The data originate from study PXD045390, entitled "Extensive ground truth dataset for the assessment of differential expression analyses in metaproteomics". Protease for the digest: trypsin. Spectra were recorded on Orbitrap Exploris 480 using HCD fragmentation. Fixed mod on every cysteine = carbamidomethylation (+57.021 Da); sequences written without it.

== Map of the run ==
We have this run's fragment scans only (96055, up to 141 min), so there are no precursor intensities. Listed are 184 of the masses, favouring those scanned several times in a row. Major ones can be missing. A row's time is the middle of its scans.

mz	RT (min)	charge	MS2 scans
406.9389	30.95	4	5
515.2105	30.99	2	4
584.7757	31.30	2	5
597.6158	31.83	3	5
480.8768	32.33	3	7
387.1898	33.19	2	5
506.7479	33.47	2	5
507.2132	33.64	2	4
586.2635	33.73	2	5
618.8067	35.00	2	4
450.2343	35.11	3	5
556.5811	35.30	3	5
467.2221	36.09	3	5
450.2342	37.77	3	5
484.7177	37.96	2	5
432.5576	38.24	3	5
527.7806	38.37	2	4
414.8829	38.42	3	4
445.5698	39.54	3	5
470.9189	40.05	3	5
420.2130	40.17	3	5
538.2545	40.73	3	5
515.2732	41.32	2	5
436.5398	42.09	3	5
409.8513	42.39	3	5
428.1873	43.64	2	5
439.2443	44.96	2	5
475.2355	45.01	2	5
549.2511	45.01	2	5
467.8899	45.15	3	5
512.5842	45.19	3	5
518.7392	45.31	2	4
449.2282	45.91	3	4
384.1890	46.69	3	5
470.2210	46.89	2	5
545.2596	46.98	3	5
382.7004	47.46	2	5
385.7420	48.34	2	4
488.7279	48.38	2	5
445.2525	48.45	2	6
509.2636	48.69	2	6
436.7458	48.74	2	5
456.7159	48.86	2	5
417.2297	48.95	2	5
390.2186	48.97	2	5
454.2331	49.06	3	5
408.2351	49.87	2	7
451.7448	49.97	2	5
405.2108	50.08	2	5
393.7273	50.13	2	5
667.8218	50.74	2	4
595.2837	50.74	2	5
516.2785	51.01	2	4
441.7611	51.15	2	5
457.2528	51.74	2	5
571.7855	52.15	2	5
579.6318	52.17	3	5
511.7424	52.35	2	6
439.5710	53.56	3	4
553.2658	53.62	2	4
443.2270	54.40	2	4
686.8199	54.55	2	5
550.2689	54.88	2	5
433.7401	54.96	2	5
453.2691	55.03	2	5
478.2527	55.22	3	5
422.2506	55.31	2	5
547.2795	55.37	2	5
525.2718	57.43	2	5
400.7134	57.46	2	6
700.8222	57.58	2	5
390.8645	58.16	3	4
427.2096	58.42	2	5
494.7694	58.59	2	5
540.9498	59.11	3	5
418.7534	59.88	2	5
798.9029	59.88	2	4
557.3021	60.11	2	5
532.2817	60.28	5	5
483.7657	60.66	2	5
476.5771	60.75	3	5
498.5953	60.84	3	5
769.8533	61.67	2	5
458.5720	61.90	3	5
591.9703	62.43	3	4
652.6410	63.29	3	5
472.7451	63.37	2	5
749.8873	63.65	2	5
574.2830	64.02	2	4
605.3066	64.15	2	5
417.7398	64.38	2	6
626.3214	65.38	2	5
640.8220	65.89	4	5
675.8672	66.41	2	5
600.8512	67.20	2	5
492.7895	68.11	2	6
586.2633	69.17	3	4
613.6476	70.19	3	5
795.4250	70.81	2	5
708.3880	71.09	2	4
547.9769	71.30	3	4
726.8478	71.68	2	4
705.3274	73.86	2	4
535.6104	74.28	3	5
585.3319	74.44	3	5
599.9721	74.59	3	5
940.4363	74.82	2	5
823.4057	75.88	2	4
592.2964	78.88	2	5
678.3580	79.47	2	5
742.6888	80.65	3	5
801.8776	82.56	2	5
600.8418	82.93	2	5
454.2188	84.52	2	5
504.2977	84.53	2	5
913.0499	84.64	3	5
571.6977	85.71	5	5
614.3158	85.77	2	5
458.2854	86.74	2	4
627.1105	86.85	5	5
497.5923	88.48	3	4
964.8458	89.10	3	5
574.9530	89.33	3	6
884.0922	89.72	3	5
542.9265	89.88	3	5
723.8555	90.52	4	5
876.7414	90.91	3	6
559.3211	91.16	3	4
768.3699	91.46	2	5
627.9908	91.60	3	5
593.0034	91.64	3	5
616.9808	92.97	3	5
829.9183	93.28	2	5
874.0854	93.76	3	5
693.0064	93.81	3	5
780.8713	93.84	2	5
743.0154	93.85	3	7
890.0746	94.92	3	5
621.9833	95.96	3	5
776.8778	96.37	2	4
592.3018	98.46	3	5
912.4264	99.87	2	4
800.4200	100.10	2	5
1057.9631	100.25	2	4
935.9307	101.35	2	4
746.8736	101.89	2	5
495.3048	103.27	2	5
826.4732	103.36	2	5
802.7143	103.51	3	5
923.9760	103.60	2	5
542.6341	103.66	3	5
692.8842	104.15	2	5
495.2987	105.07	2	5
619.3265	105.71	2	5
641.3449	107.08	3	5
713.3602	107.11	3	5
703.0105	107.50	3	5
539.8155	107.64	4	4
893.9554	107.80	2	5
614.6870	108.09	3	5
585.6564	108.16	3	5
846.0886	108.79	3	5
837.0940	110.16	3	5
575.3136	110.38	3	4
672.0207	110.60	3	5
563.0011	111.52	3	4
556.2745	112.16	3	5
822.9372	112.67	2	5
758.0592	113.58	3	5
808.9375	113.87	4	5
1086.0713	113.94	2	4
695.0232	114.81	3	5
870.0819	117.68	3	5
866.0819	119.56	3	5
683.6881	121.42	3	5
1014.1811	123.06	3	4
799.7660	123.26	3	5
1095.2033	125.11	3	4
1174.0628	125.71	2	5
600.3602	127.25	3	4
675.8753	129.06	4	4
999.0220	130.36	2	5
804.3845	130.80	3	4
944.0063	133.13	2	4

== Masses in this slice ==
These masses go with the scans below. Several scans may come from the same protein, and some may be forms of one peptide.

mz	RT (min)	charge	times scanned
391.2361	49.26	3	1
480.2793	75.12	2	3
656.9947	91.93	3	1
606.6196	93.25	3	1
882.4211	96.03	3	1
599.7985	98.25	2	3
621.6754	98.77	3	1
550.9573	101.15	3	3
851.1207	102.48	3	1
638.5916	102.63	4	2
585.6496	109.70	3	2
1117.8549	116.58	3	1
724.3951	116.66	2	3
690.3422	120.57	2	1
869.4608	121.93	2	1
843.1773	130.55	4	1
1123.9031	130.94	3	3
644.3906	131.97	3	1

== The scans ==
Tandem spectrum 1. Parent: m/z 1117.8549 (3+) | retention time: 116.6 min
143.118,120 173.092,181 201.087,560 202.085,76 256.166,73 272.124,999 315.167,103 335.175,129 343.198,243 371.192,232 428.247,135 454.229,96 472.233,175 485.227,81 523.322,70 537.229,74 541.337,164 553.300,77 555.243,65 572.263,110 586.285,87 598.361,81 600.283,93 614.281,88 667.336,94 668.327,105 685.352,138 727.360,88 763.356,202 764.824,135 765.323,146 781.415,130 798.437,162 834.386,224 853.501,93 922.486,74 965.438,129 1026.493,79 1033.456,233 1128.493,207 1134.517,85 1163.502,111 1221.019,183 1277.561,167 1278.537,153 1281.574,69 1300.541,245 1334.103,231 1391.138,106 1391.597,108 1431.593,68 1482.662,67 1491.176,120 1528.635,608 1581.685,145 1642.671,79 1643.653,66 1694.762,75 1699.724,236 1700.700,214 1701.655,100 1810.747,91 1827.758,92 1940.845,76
Best candidate: AEAVNSLLIDNGDVLQGNPMGDYMAYQHGMK, 0.99
Fragment assignments:
173.09 → a2+
201.09 → b2+
272.12 → b3+
315.17 → internal NSL
335.18 → y3+
343.20 → a4+
371.19 → b4+
428.25 → internal NSLL
472.23 → y4+
555.24 → b6-NH3+
572.26 → b6+
600.28 → y5+
667.34 → b7-H2O+
668.33 → b7-NH3+
685.35 → b7+
763.36 → y6+
764.82 → y13++
765.32 → y13++ isotope
781.42 → b8-NH3+
798.44 → b8+
834.39 → y7+
965.44 → y8+
1128.49 → y9+
1163.50 → y21++
1221.02 → y22++
1277.56 → y23++
1300.54 → y11+
1334.10 → y24++
1431.59 → y12+
1482.66 → y27-NH3++
1491.18 → y27++
1528.64 → y13+
1642.67 → y14+
1699.72 → y15+
1810.75 → y16-NH3+
1827.76 → y16+
1940.85 → y17+
Probably mixed in: ALAITALGNEFTPAGEM[Oxidation]IDER, charge 2, m/z 1118.05; its peaks: b3+ 256.17, b6+ 541.34, y9+ 1033.46, y11+ 1281.57, y14+ 1581.69, y15+ 1694.76

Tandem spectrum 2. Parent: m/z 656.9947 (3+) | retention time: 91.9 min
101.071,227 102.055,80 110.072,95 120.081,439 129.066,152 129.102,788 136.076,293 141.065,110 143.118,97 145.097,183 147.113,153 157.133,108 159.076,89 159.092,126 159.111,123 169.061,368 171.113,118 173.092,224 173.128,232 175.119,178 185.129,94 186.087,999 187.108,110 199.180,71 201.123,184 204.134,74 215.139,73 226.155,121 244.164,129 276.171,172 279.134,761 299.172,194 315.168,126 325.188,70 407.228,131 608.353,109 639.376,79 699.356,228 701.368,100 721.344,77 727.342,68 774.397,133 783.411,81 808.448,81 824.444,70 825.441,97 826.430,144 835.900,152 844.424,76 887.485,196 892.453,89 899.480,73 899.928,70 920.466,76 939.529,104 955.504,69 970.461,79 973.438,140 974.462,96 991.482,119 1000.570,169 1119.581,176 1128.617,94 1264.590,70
Best candidate: GQLASDPKQDDLFFKPY, 0.90
Fragment assignments:
101.07 → imm. Q
120.08 → imm. F
136.08 → imm. Y
169.06 → b2-NH3+
186.09 → b2+
279.13 → y2+
299.17 → b3+
407.23 → y3+
699.36 → y11++
701.37 → y5+
835.90 → y14++
892.45 → y15++

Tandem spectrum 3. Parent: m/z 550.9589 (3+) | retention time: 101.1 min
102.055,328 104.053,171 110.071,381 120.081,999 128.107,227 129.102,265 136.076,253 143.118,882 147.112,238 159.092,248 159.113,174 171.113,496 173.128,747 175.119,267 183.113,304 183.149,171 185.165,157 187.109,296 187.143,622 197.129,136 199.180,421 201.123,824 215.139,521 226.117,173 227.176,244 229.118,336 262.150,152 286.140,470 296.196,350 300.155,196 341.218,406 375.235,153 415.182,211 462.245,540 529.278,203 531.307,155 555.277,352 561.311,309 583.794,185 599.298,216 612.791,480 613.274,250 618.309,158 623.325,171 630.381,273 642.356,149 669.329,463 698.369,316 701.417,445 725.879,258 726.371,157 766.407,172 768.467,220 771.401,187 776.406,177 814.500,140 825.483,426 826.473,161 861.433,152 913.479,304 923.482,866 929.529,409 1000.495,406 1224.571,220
Best candidate: VTILDADPQHWISR, 0.99
Fragment assignments:
110.07 → imm. H
159.09 → imm. W
173.13 → a2+
175.12 → y1+
183.11 → b2-H2O+
201.12 → b2+
262.15 → y2+
296.20 → b3-H2O+
300.16 → internal LDA
375.24 → y3+
415.18 → internal LDAD
462.25 → y7++
555.28 → y9++
561.31 → y4+
612.79 → y10++
669.33 → y11++
698.37 → y5+
725.88 → y12++
776.41 → y13++
923.48 → y7+
1224.57 → y10+

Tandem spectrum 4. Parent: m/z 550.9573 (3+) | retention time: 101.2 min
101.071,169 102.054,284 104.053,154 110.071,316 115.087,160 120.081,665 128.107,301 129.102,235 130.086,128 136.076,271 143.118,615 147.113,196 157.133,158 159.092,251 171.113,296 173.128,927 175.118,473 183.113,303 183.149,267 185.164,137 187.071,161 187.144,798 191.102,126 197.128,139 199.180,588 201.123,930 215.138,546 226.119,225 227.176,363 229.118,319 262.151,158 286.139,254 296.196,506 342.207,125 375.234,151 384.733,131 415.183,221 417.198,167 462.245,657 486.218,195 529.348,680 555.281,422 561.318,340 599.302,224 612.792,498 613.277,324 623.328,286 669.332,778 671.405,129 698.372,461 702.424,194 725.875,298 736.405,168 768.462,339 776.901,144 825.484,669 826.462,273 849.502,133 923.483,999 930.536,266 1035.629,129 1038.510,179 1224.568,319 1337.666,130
Same precursor as scan 3 and at about the same time. Recurring here: scan 3's y5+, y7+, y7++, y9++, y10+, y10++, y11++ and y12++.
Best candidate: VTILDADPQHWISR, 0.99
Fragment assignments:
101.07 → imm. Q
110.07 → imm. H
159.09 → imm. W
173.13 → a2+
175.12 → y1+
183.11 → b2-H2O+
187.07 → internal DA
199.18 → internal IL-CO
201.12 → b2+
226.12 → internal PQ
227.18 → internal IL
229.12 → internal LD
262.15 → y2+
296.20 → b3-H2O+
375.23 → y3+
415.18 → internal LDAD
462.25 → y7++
555.28 → y9++
561.32 → y4+
612.79 → y10++
669.33 → y11++
698.37 → y5+
725.88 → y12++
923.48 → y7+
1038.51 → y8+
1224.57 → y10+
1337.67 → y11+
Probably mixed in: ITSDISPIGPSNPLLK, charge 3, m/z 551.31; its peaks: y1+ 147.11, b2+ 215.14, b4+ 417.20, y6+ 671.41, y7+ 768.46, y8+ 825.48

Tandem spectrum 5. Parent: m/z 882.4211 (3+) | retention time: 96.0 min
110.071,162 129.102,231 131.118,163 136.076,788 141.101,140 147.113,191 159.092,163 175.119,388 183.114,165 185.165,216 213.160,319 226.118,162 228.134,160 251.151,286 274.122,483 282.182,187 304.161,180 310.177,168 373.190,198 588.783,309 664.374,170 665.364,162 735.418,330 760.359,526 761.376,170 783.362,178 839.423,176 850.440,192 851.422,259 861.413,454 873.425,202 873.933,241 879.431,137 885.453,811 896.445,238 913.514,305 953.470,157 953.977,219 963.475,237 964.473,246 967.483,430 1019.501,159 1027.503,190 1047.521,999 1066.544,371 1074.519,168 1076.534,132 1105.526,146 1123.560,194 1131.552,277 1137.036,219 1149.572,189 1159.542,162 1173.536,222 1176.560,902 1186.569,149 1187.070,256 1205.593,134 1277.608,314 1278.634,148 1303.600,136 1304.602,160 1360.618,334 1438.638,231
Best candidate: ICVGYM[Oxidation]LDGEQIDHLPASQGAQAR, 0.90
Fragment assignments:
110.07 → imm. H
136.08 → imm. Y
175.12 → y1+
274.12 → b2+
282.18 → internal LPA
373.19 → b3+
839.42 → y16++
885.45 → y9+
953.47 → y18++
953.98 → y18++ isotope
1137.04 → y21++
1186.57 → y22++
1187.07 → y22++ isotope
Probably mixed in: HLIASAAAWGGNPDKDASYLNVTPANNDGNAIYK, charge 4, m/z 882.94; its peaks: y1+ 147.11, b2+ 251.15, y2+ 310.18, b7+ 664.37, y6+ 665.36, b8+ 735.42, b12+ 1149.57, y11+ 1176.56, y12+ 1277.61

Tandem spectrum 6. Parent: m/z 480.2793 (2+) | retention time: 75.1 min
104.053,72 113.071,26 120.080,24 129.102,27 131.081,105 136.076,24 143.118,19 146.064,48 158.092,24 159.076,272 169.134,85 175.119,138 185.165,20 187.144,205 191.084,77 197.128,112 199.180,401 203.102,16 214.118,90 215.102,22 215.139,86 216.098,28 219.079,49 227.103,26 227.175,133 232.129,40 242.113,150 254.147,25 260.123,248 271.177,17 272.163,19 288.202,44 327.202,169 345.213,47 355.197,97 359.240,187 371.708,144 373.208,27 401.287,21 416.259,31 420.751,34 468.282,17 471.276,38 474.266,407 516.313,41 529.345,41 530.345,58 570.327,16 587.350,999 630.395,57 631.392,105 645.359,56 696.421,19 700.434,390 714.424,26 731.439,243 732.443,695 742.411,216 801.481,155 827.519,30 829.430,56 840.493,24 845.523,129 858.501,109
Best candidate: TGTIIDAIR, 0.99
Fragment assignments:
131.08 → a2+
158.09 → y1-NH3+
159.08 → b2+
175.12 → y1+
187.14 → internal TI-CO
197.13 → internal TI-H2O
215.14 → internal TI
232.13 → a3+
242.11 → b3-H2O+
254.15 → internal GTI-H2O
260.12 → b3+
271.18 → y2-NH3+
272.16 → internal GTI
288.20 → y2+
345.21 → a4+
355.20 → b4-H2O+
359.24 → y3+
373.21 → b4+
420.75 → y8-H2O++
468.28 → b5-H2O+
471.28 → parent-H2O++
474.27 → y4+
570.33 → y5-NH3+
587.35 → y5+
700.43 → y6+
801.48 → y7+
840.49 → y8-H2O+
858.50 → y8+
Probably mixed in: ILTTLQIR, charge 2, m/z 479.31; its peaks: b2+ 227.18, y3+ 416.26, y4+ 529.35, y5+ 630.40, y6+ 731.44

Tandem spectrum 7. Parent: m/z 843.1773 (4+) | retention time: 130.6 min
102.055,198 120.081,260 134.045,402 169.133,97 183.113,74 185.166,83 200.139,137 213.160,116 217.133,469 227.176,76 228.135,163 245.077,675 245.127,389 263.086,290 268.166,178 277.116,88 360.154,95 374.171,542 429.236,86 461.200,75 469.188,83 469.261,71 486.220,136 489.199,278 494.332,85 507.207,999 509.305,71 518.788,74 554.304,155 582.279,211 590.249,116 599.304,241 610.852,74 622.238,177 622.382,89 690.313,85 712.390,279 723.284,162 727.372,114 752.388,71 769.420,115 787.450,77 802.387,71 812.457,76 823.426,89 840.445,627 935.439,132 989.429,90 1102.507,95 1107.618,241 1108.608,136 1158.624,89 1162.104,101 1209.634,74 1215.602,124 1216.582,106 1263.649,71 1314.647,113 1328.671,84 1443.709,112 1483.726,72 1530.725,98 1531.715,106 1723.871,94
Best candidate: QVEELIGAPVALLSTSPERDDTILVTDPFED, 0.90
Fragment assignments:
102.06 → imm. E
120.08 → imm. F
134.05 → y1+
185.17 → internal LV-CO
200.14 → a2+
213.16 → internal LV
217.13 → internal PF-CO
227.18 → internal LI
228.14 → b2+
245.08 → y2-H2O+
245.13 → internal PF
263.09 → y2+
268.17 → internal APV
277.12 → internal FE
360.15 → internal DPF
374.17 → internal PFE
429.24 → internal LVTD
461.20 → internal TDPF
469.19 → b4-NH3+
486.22 → b4+
489.20 → y4-H2O+
494.33 → internal PVALL
507.21 → y4+
582.28 → b5-NH3+
599.30 → b5+
622.24 → y5+
712.39 → b6+
723.28 → y6+
752.39 → b7-NH3+
769.42 → b7+
812.46 → a8+
823.43 → b8-NH3+
840.45 → b8+
935.44 → y8+
1107.62 → b11+
1209.63 → b23-NH3++

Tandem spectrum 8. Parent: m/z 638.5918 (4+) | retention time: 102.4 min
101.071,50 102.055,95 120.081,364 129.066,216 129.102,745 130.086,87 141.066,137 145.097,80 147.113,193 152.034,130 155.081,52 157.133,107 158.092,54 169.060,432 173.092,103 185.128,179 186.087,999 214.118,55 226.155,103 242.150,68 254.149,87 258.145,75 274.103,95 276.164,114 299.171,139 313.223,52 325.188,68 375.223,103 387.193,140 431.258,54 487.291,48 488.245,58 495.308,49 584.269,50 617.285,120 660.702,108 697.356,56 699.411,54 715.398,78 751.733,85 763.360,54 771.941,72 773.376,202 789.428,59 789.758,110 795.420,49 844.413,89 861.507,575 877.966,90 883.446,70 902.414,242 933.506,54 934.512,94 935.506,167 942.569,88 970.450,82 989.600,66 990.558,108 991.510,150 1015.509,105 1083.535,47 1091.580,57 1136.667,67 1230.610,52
Against scan 2, this peptide measures about 582.38 Da heavier. Recurring here: scan 2's b2+ and b3+. Moved by the same mass, divided by the ion's charge: that scan's y2+ to 861.51 (y7+ here), y3+ to 989.60 (y8+ here), y11++ to 990.56 (y16++ here).
Best candidate: GQLASDPKQDDLFFKPYIIVEK, 0.90
Fragment assignments:
101.07 → imm. Q
102.06 → imm. E
120.08 → imm. F
129.10 → y1-H2O+
130.09 → y1-NH3+
147.11 → y1+
157.13 → internal LA-CO
158.09 → a2+
169.06 → b2-NH3+
185.13 → internal LA
186.09 → b2+
226.16 → internal PK
242.15 → internal QL
258.15 → y2-H2O+
274.10 → internal ASD
299.17 → b3+
375.22 → y3+
431.26 → y7++
487.29 → internal PYII
495.31 → y8++
584.27 → internal PKQDD
660.70 → y16+++
697.36 → internal PKQDDL
715.40 → internal PYIIVE
751.73 → y19+++
773.38 → b14-NH3++
789.43 → y20+++
789.76 → y20+++ isotope
861.51 → y7+
877.97 → y14++
933.51 → y15-NH3++
989.60 → y8+
990.56 → y16++
1091.58 → y18++
1136.67 → y9+

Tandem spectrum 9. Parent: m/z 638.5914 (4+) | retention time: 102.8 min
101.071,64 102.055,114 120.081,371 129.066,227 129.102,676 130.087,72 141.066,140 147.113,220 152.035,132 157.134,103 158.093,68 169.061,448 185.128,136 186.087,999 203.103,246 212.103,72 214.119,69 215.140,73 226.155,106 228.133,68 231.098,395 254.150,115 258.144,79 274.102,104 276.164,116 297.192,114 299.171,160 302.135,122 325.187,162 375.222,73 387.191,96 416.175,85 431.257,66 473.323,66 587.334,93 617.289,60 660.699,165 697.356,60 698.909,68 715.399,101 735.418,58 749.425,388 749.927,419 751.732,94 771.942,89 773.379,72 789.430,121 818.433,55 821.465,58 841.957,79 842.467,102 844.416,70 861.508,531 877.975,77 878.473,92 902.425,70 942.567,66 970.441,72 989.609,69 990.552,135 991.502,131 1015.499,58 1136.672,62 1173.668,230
The same precursor as scan 8 and at about the same time. The peaks in common include that scan's y7++, y8+, y9+, y14++, y16++, y16+++, y19+++ and y20+++.
Best candidate: GQLASDPKQDDLFFKPYIIVEK, 0.90
Fragment assignments:
101.07 → imm. Q
102.06 → imm. E
120.08 → imm. F
129.10 → y1-H2O+
130.09 → y1-NH3+
147.11 → y1+
158.09 → a2+
169.06 → b2-NH3+
186.09 → b2+
258.14 → y2-H2O+
274.10 → internal ASD
299.17 → b3+
375.22 → y3+
431.26 → y7++
660.70 → y16+++
697.36 → internal PKQDDL
698.91 → y11++
715.40 → internal PYIIVE
751.73 → y19+++
789.43 → y20+++
861.51 → y7+
877.98 → y14++
878.47 → y14++ isotope
989.61 → y8+
990.55 → y16++
1136.67 → y9+
Probably mixed in: TEANPGGLPIEVFDGLRK, charge 3, m/z 638.34; its peaks: b2+ 231.10, b3+ 302.14, b4+ 416.18, y6+ 735.42, y10+ 1173.67

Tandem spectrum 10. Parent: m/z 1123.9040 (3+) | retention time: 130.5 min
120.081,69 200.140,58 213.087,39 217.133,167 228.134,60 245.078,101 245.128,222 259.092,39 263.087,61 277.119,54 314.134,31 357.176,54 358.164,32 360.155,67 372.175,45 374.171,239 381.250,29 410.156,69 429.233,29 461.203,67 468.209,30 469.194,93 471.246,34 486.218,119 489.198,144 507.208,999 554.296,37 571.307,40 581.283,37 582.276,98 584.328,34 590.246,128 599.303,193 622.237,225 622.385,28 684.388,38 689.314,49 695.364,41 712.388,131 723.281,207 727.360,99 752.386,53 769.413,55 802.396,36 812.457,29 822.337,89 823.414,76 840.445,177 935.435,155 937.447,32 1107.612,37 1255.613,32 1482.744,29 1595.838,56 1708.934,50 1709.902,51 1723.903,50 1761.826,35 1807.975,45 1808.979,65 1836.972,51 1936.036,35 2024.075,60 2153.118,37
Same neutral mass as scan 7, at another charge and at about the same time. Shared peaks include scan 7's b7+, b8+, b11+, y2+, y4+, y5+, y6+ and y8+.
Best candidate: QVEELIGAPVALLSTSPERDDTILVTDPFED, 0.99
Fragment assignments:
120.08 → imm. F
200.14 → a2+
213.09 → internal DP
217.13 → internal PF-CO
228.13 → b2+
245.08 → y2-H2O+
245.13 → internal PF
259.09 → internal EE
263.09 → y2+
277.12 → internal FE
314.13 → internal SPE
357.18 → b3+
358.16 → internal VEE
360.16 → internal DPF
372.18 → internal EEL
374.17 → internal PFE
381.25 → internal PVAL
410.16 → y3+
429.23 → internal LVTD
461.20 → internal TDPF
468.21 → b4-H2O+
469.19 → b4-NH3+
471.25 → internal VEEL
486.22 → b4+
489.20 → y4-H2O+
507.21 → y4+
571.31 → a5+
582.28 → b5-NH3+
599.30 → b5+
622.24 → y5+
684.39 → a6+
695.36 → b6-NH3+
712.39 → b6+
723.28 → y6+
752.39 → b7-NH3+
769.41 → b7+
823.41 → b8-NH3+
840.45 → b8+
935.44 → y8+
1107.61 → b11+
1761.83 → y15+

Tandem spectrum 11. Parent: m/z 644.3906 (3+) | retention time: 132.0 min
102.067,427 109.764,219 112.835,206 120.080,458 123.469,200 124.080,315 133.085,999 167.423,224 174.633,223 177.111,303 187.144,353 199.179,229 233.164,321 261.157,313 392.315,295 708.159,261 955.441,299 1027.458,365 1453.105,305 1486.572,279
Best candidate: unknown

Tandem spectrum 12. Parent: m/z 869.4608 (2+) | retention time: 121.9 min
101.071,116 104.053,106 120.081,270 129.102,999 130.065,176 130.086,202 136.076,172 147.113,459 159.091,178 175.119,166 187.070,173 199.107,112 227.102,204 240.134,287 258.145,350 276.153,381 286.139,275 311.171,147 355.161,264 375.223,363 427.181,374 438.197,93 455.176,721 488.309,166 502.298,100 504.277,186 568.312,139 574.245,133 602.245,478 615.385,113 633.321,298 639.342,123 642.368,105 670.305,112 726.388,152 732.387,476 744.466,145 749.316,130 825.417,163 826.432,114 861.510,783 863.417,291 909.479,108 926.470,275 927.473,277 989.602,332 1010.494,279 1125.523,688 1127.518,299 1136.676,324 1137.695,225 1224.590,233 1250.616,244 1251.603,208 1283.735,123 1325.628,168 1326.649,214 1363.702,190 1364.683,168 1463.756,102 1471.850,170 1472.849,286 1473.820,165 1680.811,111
Compared with scan 9, this peptide measures about 813.43 Da lighter. Recurring here: that scan's y1+, y3+, y7+, y8+ and y9+.
Best candidate: [Gln->pyro-Glu]-QDDLFFKPYIIVEK, 0.99
Fragment assignments:
101.07 → imm. Q
120.08 → imm. F
129.10 → y1-H2O+
130.09 → y1-NH3+
136.08 → imm. Y
147.11 → y1+
258.15 → y2-H2O+
276.15 → y2+
375.22 → y3+
427.18 → a4+
455.18 → b4+
488.31 → y4+
602.25 → b5+
642.37 → y10++
749.32 → b6+
861.51 → y7+
989.60 → y8+
1136.68 → y9+
1250.62 → b10+
1283.74 → y10+
1363.70 → b11+
Probably mixed in: AEKPAAAWTPEQTVDFMVESLER, charge 3, m/z 869.09; its peaks: y1+ 175.12, y4+ 504.28, b6+ 568.31, y5+ 633.32, b7+ 639.34, y6+ 732.39, b9+ 926.47, y8+ 1010.49, y9+ 1125.52, y10+ 1224.59

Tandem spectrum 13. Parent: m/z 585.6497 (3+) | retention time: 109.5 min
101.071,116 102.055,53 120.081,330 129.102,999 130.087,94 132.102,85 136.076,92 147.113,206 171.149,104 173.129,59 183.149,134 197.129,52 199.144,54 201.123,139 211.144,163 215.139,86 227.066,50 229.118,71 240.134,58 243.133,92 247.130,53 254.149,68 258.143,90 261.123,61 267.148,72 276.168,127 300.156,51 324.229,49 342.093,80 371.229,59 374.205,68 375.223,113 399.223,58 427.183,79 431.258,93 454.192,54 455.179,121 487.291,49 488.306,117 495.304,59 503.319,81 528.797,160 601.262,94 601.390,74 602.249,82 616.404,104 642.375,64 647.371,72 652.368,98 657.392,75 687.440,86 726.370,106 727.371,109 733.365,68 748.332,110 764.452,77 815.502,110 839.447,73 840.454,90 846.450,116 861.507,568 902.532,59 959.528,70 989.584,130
Relative to scan 12, the neutral mass is about 17.02 Da heavier. Recurring here: that scan's y1+, y3+, y4+, y7+ and y10++.
Best candidate: QDDLFFKPYIIVEK, 0.99
Fragment assignments:
101.07 → a1+
102.06 → imm. E
120.08 → imm. F
129.10 → y1-H2O+
130.09 → y1-NH3+
136.08 → imm. Y
147.11 → y1+
227.07 → b2-NH3+
258.14 → y2-H2O+
342.09 → b3-NH3+
374.21 → internal PYI
375.22 → y3+
431.26 → y7++
454.19 → b4-H2O+
455.18 → b4-NH3+
487.29 → internal PYII
488.31 → y4+
495.30 → y8++
601.26 → b5-H2O+
601.39 → y5+
602.25 → b5-NH3+
642.38 → y10++
748.33 → b6-H2O+
764.45 → y6+
861.51 → y7+
Probably mixed in: LEGVPVGISSGAALTAAIK, charge 3, m/z 585.34; its peaks: b2+ 243.13, b3+ 300.16, b4+ 399.22, y5+ 503.32, y6+ 616.40, b7+ 652.37, y7+ 687.44, y10+ 902.53

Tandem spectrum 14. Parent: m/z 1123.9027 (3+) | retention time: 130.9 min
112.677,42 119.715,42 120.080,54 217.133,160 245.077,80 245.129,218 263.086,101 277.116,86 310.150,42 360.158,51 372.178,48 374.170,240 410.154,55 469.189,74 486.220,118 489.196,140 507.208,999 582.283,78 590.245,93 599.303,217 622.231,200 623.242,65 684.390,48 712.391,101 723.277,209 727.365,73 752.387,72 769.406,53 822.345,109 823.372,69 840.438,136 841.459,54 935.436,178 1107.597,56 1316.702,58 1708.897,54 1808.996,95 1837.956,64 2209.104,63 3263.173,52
The same precursor as scan 10 and at about the same time. Recurring here: that scan's b8+, b11+, y2+, y3+, y4+, y5+, y6+ and y8+.
Best candidate: QVEELIGAPVALLSTSPERDDTILVTDPFED, 0.90
Fragment assignments:
120.08 → imm. F
217.13 → internal PF-CO
245.08 → y2-H2O+
245.13 → internal PF
263.09 → y2+
277.12 → internal FE
372.18 → internal EEL
374.17 → internal PFE
410.15 → y3+
469.19 → b4-NH3+
486.22 → b4+
489.20 → y4-H2O+
507.21 → y4+
582.28 → b5-NH3+
599.30 → b5+
622.23 → y5+
684.39 → a6+
712.39 → b6+
723.28 → y6+
752.39 → b7-NH3+
769.41 → b7+
822.35 → y7+
840.44 → b8+
935.44 → y8+
1107.60 → b11+

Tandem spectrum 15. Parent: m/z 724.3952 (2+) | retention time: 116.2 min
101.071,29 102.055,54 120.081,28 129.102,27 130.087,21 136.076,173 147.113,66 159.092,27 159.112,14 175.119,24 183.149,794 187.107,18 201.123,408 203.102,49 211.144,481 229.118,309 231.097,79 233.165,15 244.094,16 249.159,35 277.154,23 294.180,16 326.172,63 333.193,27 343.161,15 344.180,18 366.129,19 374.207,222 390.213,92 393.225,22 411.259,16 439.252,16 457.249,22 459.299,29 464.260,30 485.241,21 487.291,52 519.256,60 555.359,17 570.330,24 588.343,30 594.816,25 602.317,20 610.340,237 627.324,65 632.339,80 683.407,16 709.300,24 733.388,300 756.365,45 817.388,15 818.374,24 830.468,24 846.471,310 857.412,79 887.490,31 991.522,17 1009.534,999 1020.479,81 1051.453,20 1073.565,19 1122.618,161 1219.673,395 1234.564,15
Best candidate: VEPIYITLEGWK, 0.99
Fragment assignments:
102.06 → imm. E
129.10 → y1-H2O+
130.09 → y1-NH3+
136.08 → imm. Y
147.11 → y1+
159.09 → imm. W
183.15 → internal PI-CO
201.12 → a2+
211.14 → internal PI
229.12 → b2+
249.16 → internal IY-CO
277.15 → internal IY
326.17 → b3+
333.19 → y2+
374.21 → internal PIY
390.21 → y3+
411.26 → a4+
439.25 → b4+
487.29 → internal PIYI
519.26 → y4+
588.34 → internal PIYIT
602.32 → b5+
610.34 → y10++
632.34 → y5+
733.39 → y6+
846.47 → y7+
991.52 → y8-H2O+
1009.53 → y8+
1122.62 → y9+
1219.67 → y10+
Probably mixed in: TELSYDVQDVYTEYAFAR, charge 3, m/z 724.00; its peaks: y1+ 175.12, b2+ 231.10, b3+ 344.18, y3+ 393.23, y4+ 464.26, y5+ 627.32, b6+ 709.30, y6+ 756.37, y7+ 857.41, y8+ 1020.48, b9+ 1051.45

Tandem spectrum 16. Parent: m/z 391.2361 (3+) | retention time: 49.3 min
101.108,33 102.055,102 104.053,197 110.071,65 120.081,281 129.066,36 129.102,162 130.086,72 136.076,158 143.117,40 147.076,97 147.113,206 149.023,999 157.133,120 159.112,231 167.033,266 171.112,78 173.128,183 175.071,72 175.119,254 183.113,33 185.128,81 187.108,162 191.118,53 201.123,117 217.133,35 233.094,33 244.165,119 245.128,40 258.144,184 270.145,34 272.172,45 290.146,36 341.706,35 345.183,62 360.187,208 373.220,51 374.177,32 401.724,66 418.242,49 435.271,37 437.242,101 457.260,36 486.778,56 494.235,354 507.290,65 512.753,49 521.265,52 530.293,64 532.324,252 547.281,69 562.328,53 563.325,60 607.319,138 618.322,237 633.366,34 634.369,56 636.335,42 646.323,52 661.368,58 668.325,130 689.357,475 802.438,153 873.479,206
Best candidate: unknown
Several fragments fit a peptide of similar m/z: ISVAIAAEKDR, charge 3, m/z 391.56; its peaks: y1+ 175.12, b2+ 201.12, y2+ 290.15, y3+ 418.24, y4+ 547.28, y5+ 618.32, y6+ 689.36, y7+ 802.44, y8+ 873.48

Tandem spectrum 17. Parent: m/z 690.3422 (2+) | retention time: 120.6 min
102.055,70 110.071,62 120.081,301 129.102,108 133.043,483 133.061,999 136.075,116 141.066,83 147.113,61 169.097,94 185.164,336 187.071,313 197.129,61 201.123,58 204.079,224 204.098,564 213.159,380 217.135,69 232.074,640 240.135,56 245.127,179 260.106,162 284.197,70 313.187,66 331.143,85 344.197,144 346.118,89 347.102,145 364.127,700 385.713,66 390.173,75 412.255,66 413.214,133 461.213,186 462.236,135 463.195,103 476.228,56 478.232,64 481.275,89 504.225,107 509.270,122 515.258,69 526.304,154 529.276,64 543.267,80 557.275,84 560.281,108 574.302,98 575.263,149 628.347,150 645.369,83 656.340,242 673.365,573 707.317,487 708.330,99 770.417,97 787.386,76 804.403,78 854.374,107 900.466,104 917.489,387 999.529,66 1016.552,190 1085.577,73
Best candidate: VLAGANFPFVCAN, 0.99
Fragment assignments:
120.08 → imm. F
133.04 → imm. C(cam)
133.06 → y1+
185.16 → a2+
187.07 → y2-NH3+
204.08 → internal CA-CO
204.10 → y2+
213.16 → b2+
217.14 → internal FP-CO
232.07 → internal CA
245.13 → internal FP
260.11 → internal VC
284.20 → b3+
313.19 → internal LAGA
331.14 → internal VCA
344.20 → internal PFV
346.12 → y3-H2O+
347.10 → y3-NH3+
364.13 → y3+
390.17 → internal GANF
412.26 → b5+
463.20 → y4+
504.23 → internal PFVC
509.27 → b6-NH3+
526.30 → b6+
575.26 → internal PFVCA
645.37 → a7+
656.34 → b7-NH3+
673.37 → b7+
707.32 → y6+
770.42 → b8+
854.37 → y7+
900.47 → b9-NH3+
917.49 → b9+
999.53 → b10-NH3+
1016.55 → b10+

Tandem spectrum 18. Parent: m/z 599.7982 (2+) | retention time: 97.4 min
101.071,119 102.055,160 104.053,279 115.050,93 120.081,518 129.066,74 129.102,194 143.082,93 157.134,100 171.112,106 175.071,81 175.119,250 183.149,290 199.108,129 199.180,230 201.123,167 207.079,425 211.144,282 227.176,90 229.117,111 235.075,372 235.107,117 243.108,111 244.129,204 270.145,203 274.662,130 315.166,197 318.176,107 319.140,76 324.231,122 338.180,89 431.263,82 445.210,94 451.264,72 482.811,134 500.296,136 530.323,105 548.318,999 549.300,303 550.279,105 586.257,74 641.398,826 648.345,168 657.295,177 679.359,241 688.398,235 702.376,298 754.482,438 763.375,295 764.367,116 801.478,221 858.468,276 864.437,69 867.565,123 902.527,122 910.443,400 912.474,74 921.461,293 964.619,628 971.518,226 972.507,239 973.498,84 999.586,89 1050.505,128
Best candidate: SSIFDVGVMSR with an M+1 precursor, 0.80
Fragment assignments:
104.05 → imm. M
120.08 → imm. F
175.07 → b2+
175.12 → y1+
270.15 → b3-H2O+
648.35 → y6+
763.38 → y7+
910.44 → y8+

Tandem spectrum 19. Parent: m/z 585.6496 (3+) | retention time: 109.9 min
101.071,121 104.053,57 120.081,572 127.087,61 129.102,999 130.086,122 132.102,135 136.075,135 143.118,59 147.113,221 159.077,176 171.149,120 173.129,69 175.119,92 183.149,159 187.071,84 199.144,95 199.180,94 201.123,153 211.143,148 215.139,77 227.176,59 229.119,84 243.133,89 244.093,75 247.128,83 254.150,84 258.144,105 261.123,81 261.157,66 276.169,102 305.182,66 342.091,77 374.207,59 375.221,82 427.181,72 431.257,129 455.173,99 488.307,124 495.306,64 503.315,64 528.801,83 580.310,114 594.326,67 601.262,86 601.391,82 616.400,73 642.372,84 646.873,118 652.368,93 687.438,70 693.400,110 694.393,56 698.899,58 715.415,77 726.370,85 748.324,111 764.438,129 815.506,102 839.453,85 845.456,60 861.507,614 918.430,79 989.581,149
The same precursor as scan 13 and at about the same time. Recurring here: scan 13's y1+, y3+, y4+, y5+, y7+, y7++, y8++ and y10++.
Best candidate: QDDLFFKPYIIVEK, 0.99
Fragment assignments:
101.07 → a1+
120.08 → imm. F
129.10 → y1-H2O+
130.09 → y1-NH3+
136.08 → imm. Y
147.11 → y1+
244.09 → b2+
258.14 → y2-H2O+
342.09 → b3-NH3+
374.21 → internal PYI
375.22 → y3+
431.26 → y7++
455.17 → b4-NH3+
488.31 → y4+
495.31 → y8++
601.26 → b5-H2O+
601.39 → y5+
642.37 → y10++
748.32 → b6-H2O+
861.51 → y7+
Probably mixed in: LEGVPVGISSGAALTAAIK, charge 3, m/z 585.34; its peaks: b2+ 243.13, y5+ 503.32, y6+ 616.40, b7+ 652.37, y7+ 687.44

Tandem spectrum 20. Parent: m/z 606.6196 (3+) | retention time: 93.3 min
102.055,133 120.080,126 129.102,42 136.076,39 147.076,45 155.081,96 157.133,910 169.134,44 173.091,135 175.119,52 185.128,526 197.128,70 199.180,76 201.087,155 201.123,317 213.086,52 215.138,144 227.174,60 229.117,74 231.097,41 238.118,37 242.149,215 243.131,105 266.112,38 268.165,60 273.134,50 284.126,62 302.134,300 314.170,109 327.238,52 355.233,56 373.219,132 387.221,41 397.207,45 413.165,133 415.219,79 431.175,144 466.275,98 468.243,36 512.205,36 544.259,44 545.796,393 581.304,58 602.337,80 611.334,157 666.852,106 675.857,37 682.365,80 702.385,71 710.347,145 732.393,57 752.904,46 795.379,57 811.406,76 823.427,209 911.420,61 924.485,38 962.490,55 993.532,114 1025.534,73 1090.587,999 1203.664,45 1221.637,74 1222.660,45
Best candidate: no peptide assigned
Several fragments fit a peptide of similar m/z: ALETAEIPGIIEDYRK, charge 3, m/z 606.66; its peaks: b2+ 185.13, b3+ 314.17, b4+ 415.22, y3+ 466.28, y4+ 581.30, y5+ 710.35, y6+ 823.43, y8+ 993.53, y9+ 1090.59

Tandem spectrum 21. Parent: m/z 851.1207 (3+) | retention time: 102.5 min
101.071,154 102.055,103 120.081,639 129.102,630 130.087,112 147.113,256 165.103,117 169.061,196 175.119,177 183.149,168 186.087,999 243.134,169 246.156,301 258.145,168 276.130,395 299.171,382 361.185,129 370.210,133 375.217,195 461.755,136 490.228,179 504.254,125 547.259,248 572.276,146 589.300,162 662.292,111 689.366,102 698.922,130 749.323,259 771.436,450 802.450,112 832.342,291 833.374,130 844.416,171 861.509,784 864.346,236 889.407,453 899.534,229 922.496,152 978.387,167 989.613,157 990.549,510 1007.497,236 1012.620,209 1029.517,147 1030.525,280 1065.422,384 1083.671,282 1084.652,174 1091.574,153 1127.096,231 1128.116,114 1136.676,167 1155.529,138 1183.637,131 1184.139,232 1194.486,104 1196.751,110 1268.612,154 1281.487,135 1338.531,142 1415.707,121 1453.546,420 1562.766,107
Same neutral mass as scan 8, in a different charge state and at about the same time. Recurring here: that scan's b2+, b3+, y1+, y7+, y8+, y9+, y16++ and y18++.
Best candidate: GQLASDPKQDDLFFKPYIIVEK, 0.99
Fragment assignments:
101.07 → imm. Q
102.06 → imm. E
120.08 → imm. F
129.10 → y1-H2O+
130.09 → y1-NH3+
147.11 → y1+
169.06 → b2-NH3+
186.09 → b2+
258.15 → y2-H2O+
299.17 → b3+
370.21 → b4+
572.28 → b6+
698.92 → y11++
861.51 → y7+
989.61 → y8+
990.55 → y16++
1091.57 → y18++
1127.10 → y19++
1136.68 → y9+
1155.53 → b11+
1183.64 → y20++
1184.14 → y20++ isotope
1268.61 → b12+
1562.77 → b14+

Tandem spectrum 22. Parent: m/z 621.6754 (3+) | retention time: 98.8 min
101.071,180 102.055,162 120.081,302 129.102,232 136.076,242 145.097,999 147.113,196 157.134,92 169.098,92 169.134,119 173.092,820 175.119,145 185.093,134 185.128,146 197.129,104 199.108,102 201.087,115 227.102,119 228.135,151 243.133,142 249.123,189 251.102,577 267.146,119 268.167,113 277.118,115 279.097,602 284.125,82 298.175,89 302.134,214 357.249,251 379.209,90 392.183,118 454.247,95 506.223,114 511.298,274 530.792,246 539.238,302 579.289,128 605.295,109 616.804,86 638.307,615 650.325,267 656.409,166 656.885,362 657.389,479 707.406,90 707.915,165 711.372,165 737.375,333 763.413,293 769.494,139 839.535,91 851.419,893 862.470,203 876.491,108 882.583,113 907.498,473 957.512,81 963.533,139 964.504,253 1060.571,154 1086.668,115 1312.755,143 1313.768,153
Best candidate: unidentified
Several fragments fit a peptide of similar m/z: DYINVVCGFR, charge 2, m/z 621.80; its peaks: y1+ 175.12, b2+ 279.10, y3+ 379.21, b3+ 392.18, b4+ 506.22, y4+ 539.24, b5+ 605.30, y5+ 638.31, y6+ 737.38, y7+ 851.42, y8+ 964.50

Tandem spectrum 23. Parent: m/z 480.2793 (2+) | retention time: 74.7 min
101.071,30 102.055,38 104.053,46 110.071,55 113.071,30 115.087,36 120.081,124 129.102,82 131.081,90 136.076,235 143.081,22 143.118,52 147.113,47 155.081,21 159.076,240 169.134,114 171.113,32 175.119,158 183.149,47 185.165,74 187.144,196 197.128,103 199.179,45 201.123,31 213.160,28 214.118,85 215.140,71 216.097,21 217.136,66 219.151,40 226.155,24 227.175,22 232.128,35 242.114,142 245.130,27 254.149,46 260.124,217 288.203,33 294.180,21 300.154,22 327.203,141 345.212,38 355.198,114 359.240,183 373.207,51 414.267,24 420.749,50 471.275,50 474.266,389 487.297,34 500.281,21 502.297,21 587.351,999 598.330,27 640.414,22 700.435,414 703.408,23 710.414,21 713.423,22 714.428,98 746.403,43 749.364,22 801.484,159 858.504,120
Same precursor as scan 6 and at about the same time. Shared peaks include scan 6's y1+, y2+, y3+, y4+, y5+, y6+, y7+ and y8+.
Best candidate: TGTIIDAIR, 0.99
Fragment assignments:
131.08 → a2+
159.08 → b2+
175.12 → y1+
187.14 → internal TI-CO
197.13 → internal TI-H2O
199.18 → internal II-CO
215.14 → internal TI
227.18 → internal II
232.13 → a3+
242.11 → b3-H2O+
260.12 → b3+
288.20 → y2+
294.18 → y5++
300.15 → internal IDA
345.21 → a4+
355.20 → b4-H2O+
359.24 → y3+
373.21 → b4+
420.75 → y8-H2O++
471.28 → parent-H2O++
474.27 → y4+
587.35 → y5+
700.44 → y6+
801.48 → y7+
858.50 → y8+

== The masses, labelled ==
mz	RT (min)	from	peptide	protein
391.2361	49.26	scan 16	no label	-
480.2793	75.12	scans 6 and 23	TGTIIDAIR	cpdB
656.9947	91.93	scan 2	GQLASDPKQDDLFFKPY	cpdB
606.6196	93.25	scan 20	no label	-
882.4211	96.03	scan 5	ICVGYM[Oxidation]LDGEQIDHLPASQGAQAR	purA
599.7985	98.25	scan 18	SSIFDVGVMSR with an M+1 precursor (uncertain)	cpdB, if the peptide is right
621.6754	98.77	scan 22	no label	-
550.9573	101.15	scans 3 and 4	VTILDADPQHWISR	parA2
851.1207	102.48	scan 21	GQLASDPKQDDLFFKPYIIVEK	cpdB
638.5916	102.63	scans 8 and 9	GQLASDPKQDDLFFKPYIIVEK	cpdB
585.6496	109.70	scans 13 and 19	QDDLFFKPYIIVEK	cpdB
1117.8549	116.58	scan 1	AEAVNSLLIDNGDVLQGNPMGDYMAYQHGMK	cpdB
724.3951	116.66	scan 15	VEPIYITLEGWK	purA
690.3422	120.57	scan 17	VLAGANFPFVCAN	cpdB
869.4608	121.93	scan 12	[Gln->pyro-Glu]-QDDLFFKPYIIVEK	cpdB
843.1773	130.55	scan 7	QVEELIGAPVALLSTSPERDDTILVTDPFED	purA
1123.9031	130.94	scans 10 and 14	QVEELIGAPVALLSTSPERDDTILVTDPFED	purA
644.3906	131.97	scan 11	no label	-

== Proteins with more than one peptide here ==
- Scans 1, 2, 6, 8, 9, 12, 13, 17, 19, 21 and 23: 6 peptides of 2',3'-cyclic-nucleotide 2'-phosphodiesterase (cpdB, Q1MHV6, Rhizobium johnstonii). These scans cover residues 81-120, 156-168 and 172-193 of its 670 residues. Scan 18 may belong here too.
- Scans 5, 7, 10, 14 and 15: 3 peptides of Adenylosuccinate synthetase (purA, Q1MCS2, Rhizobium johnstonii). These scans cover residues 345-380 and 402-432 of its 432 residues.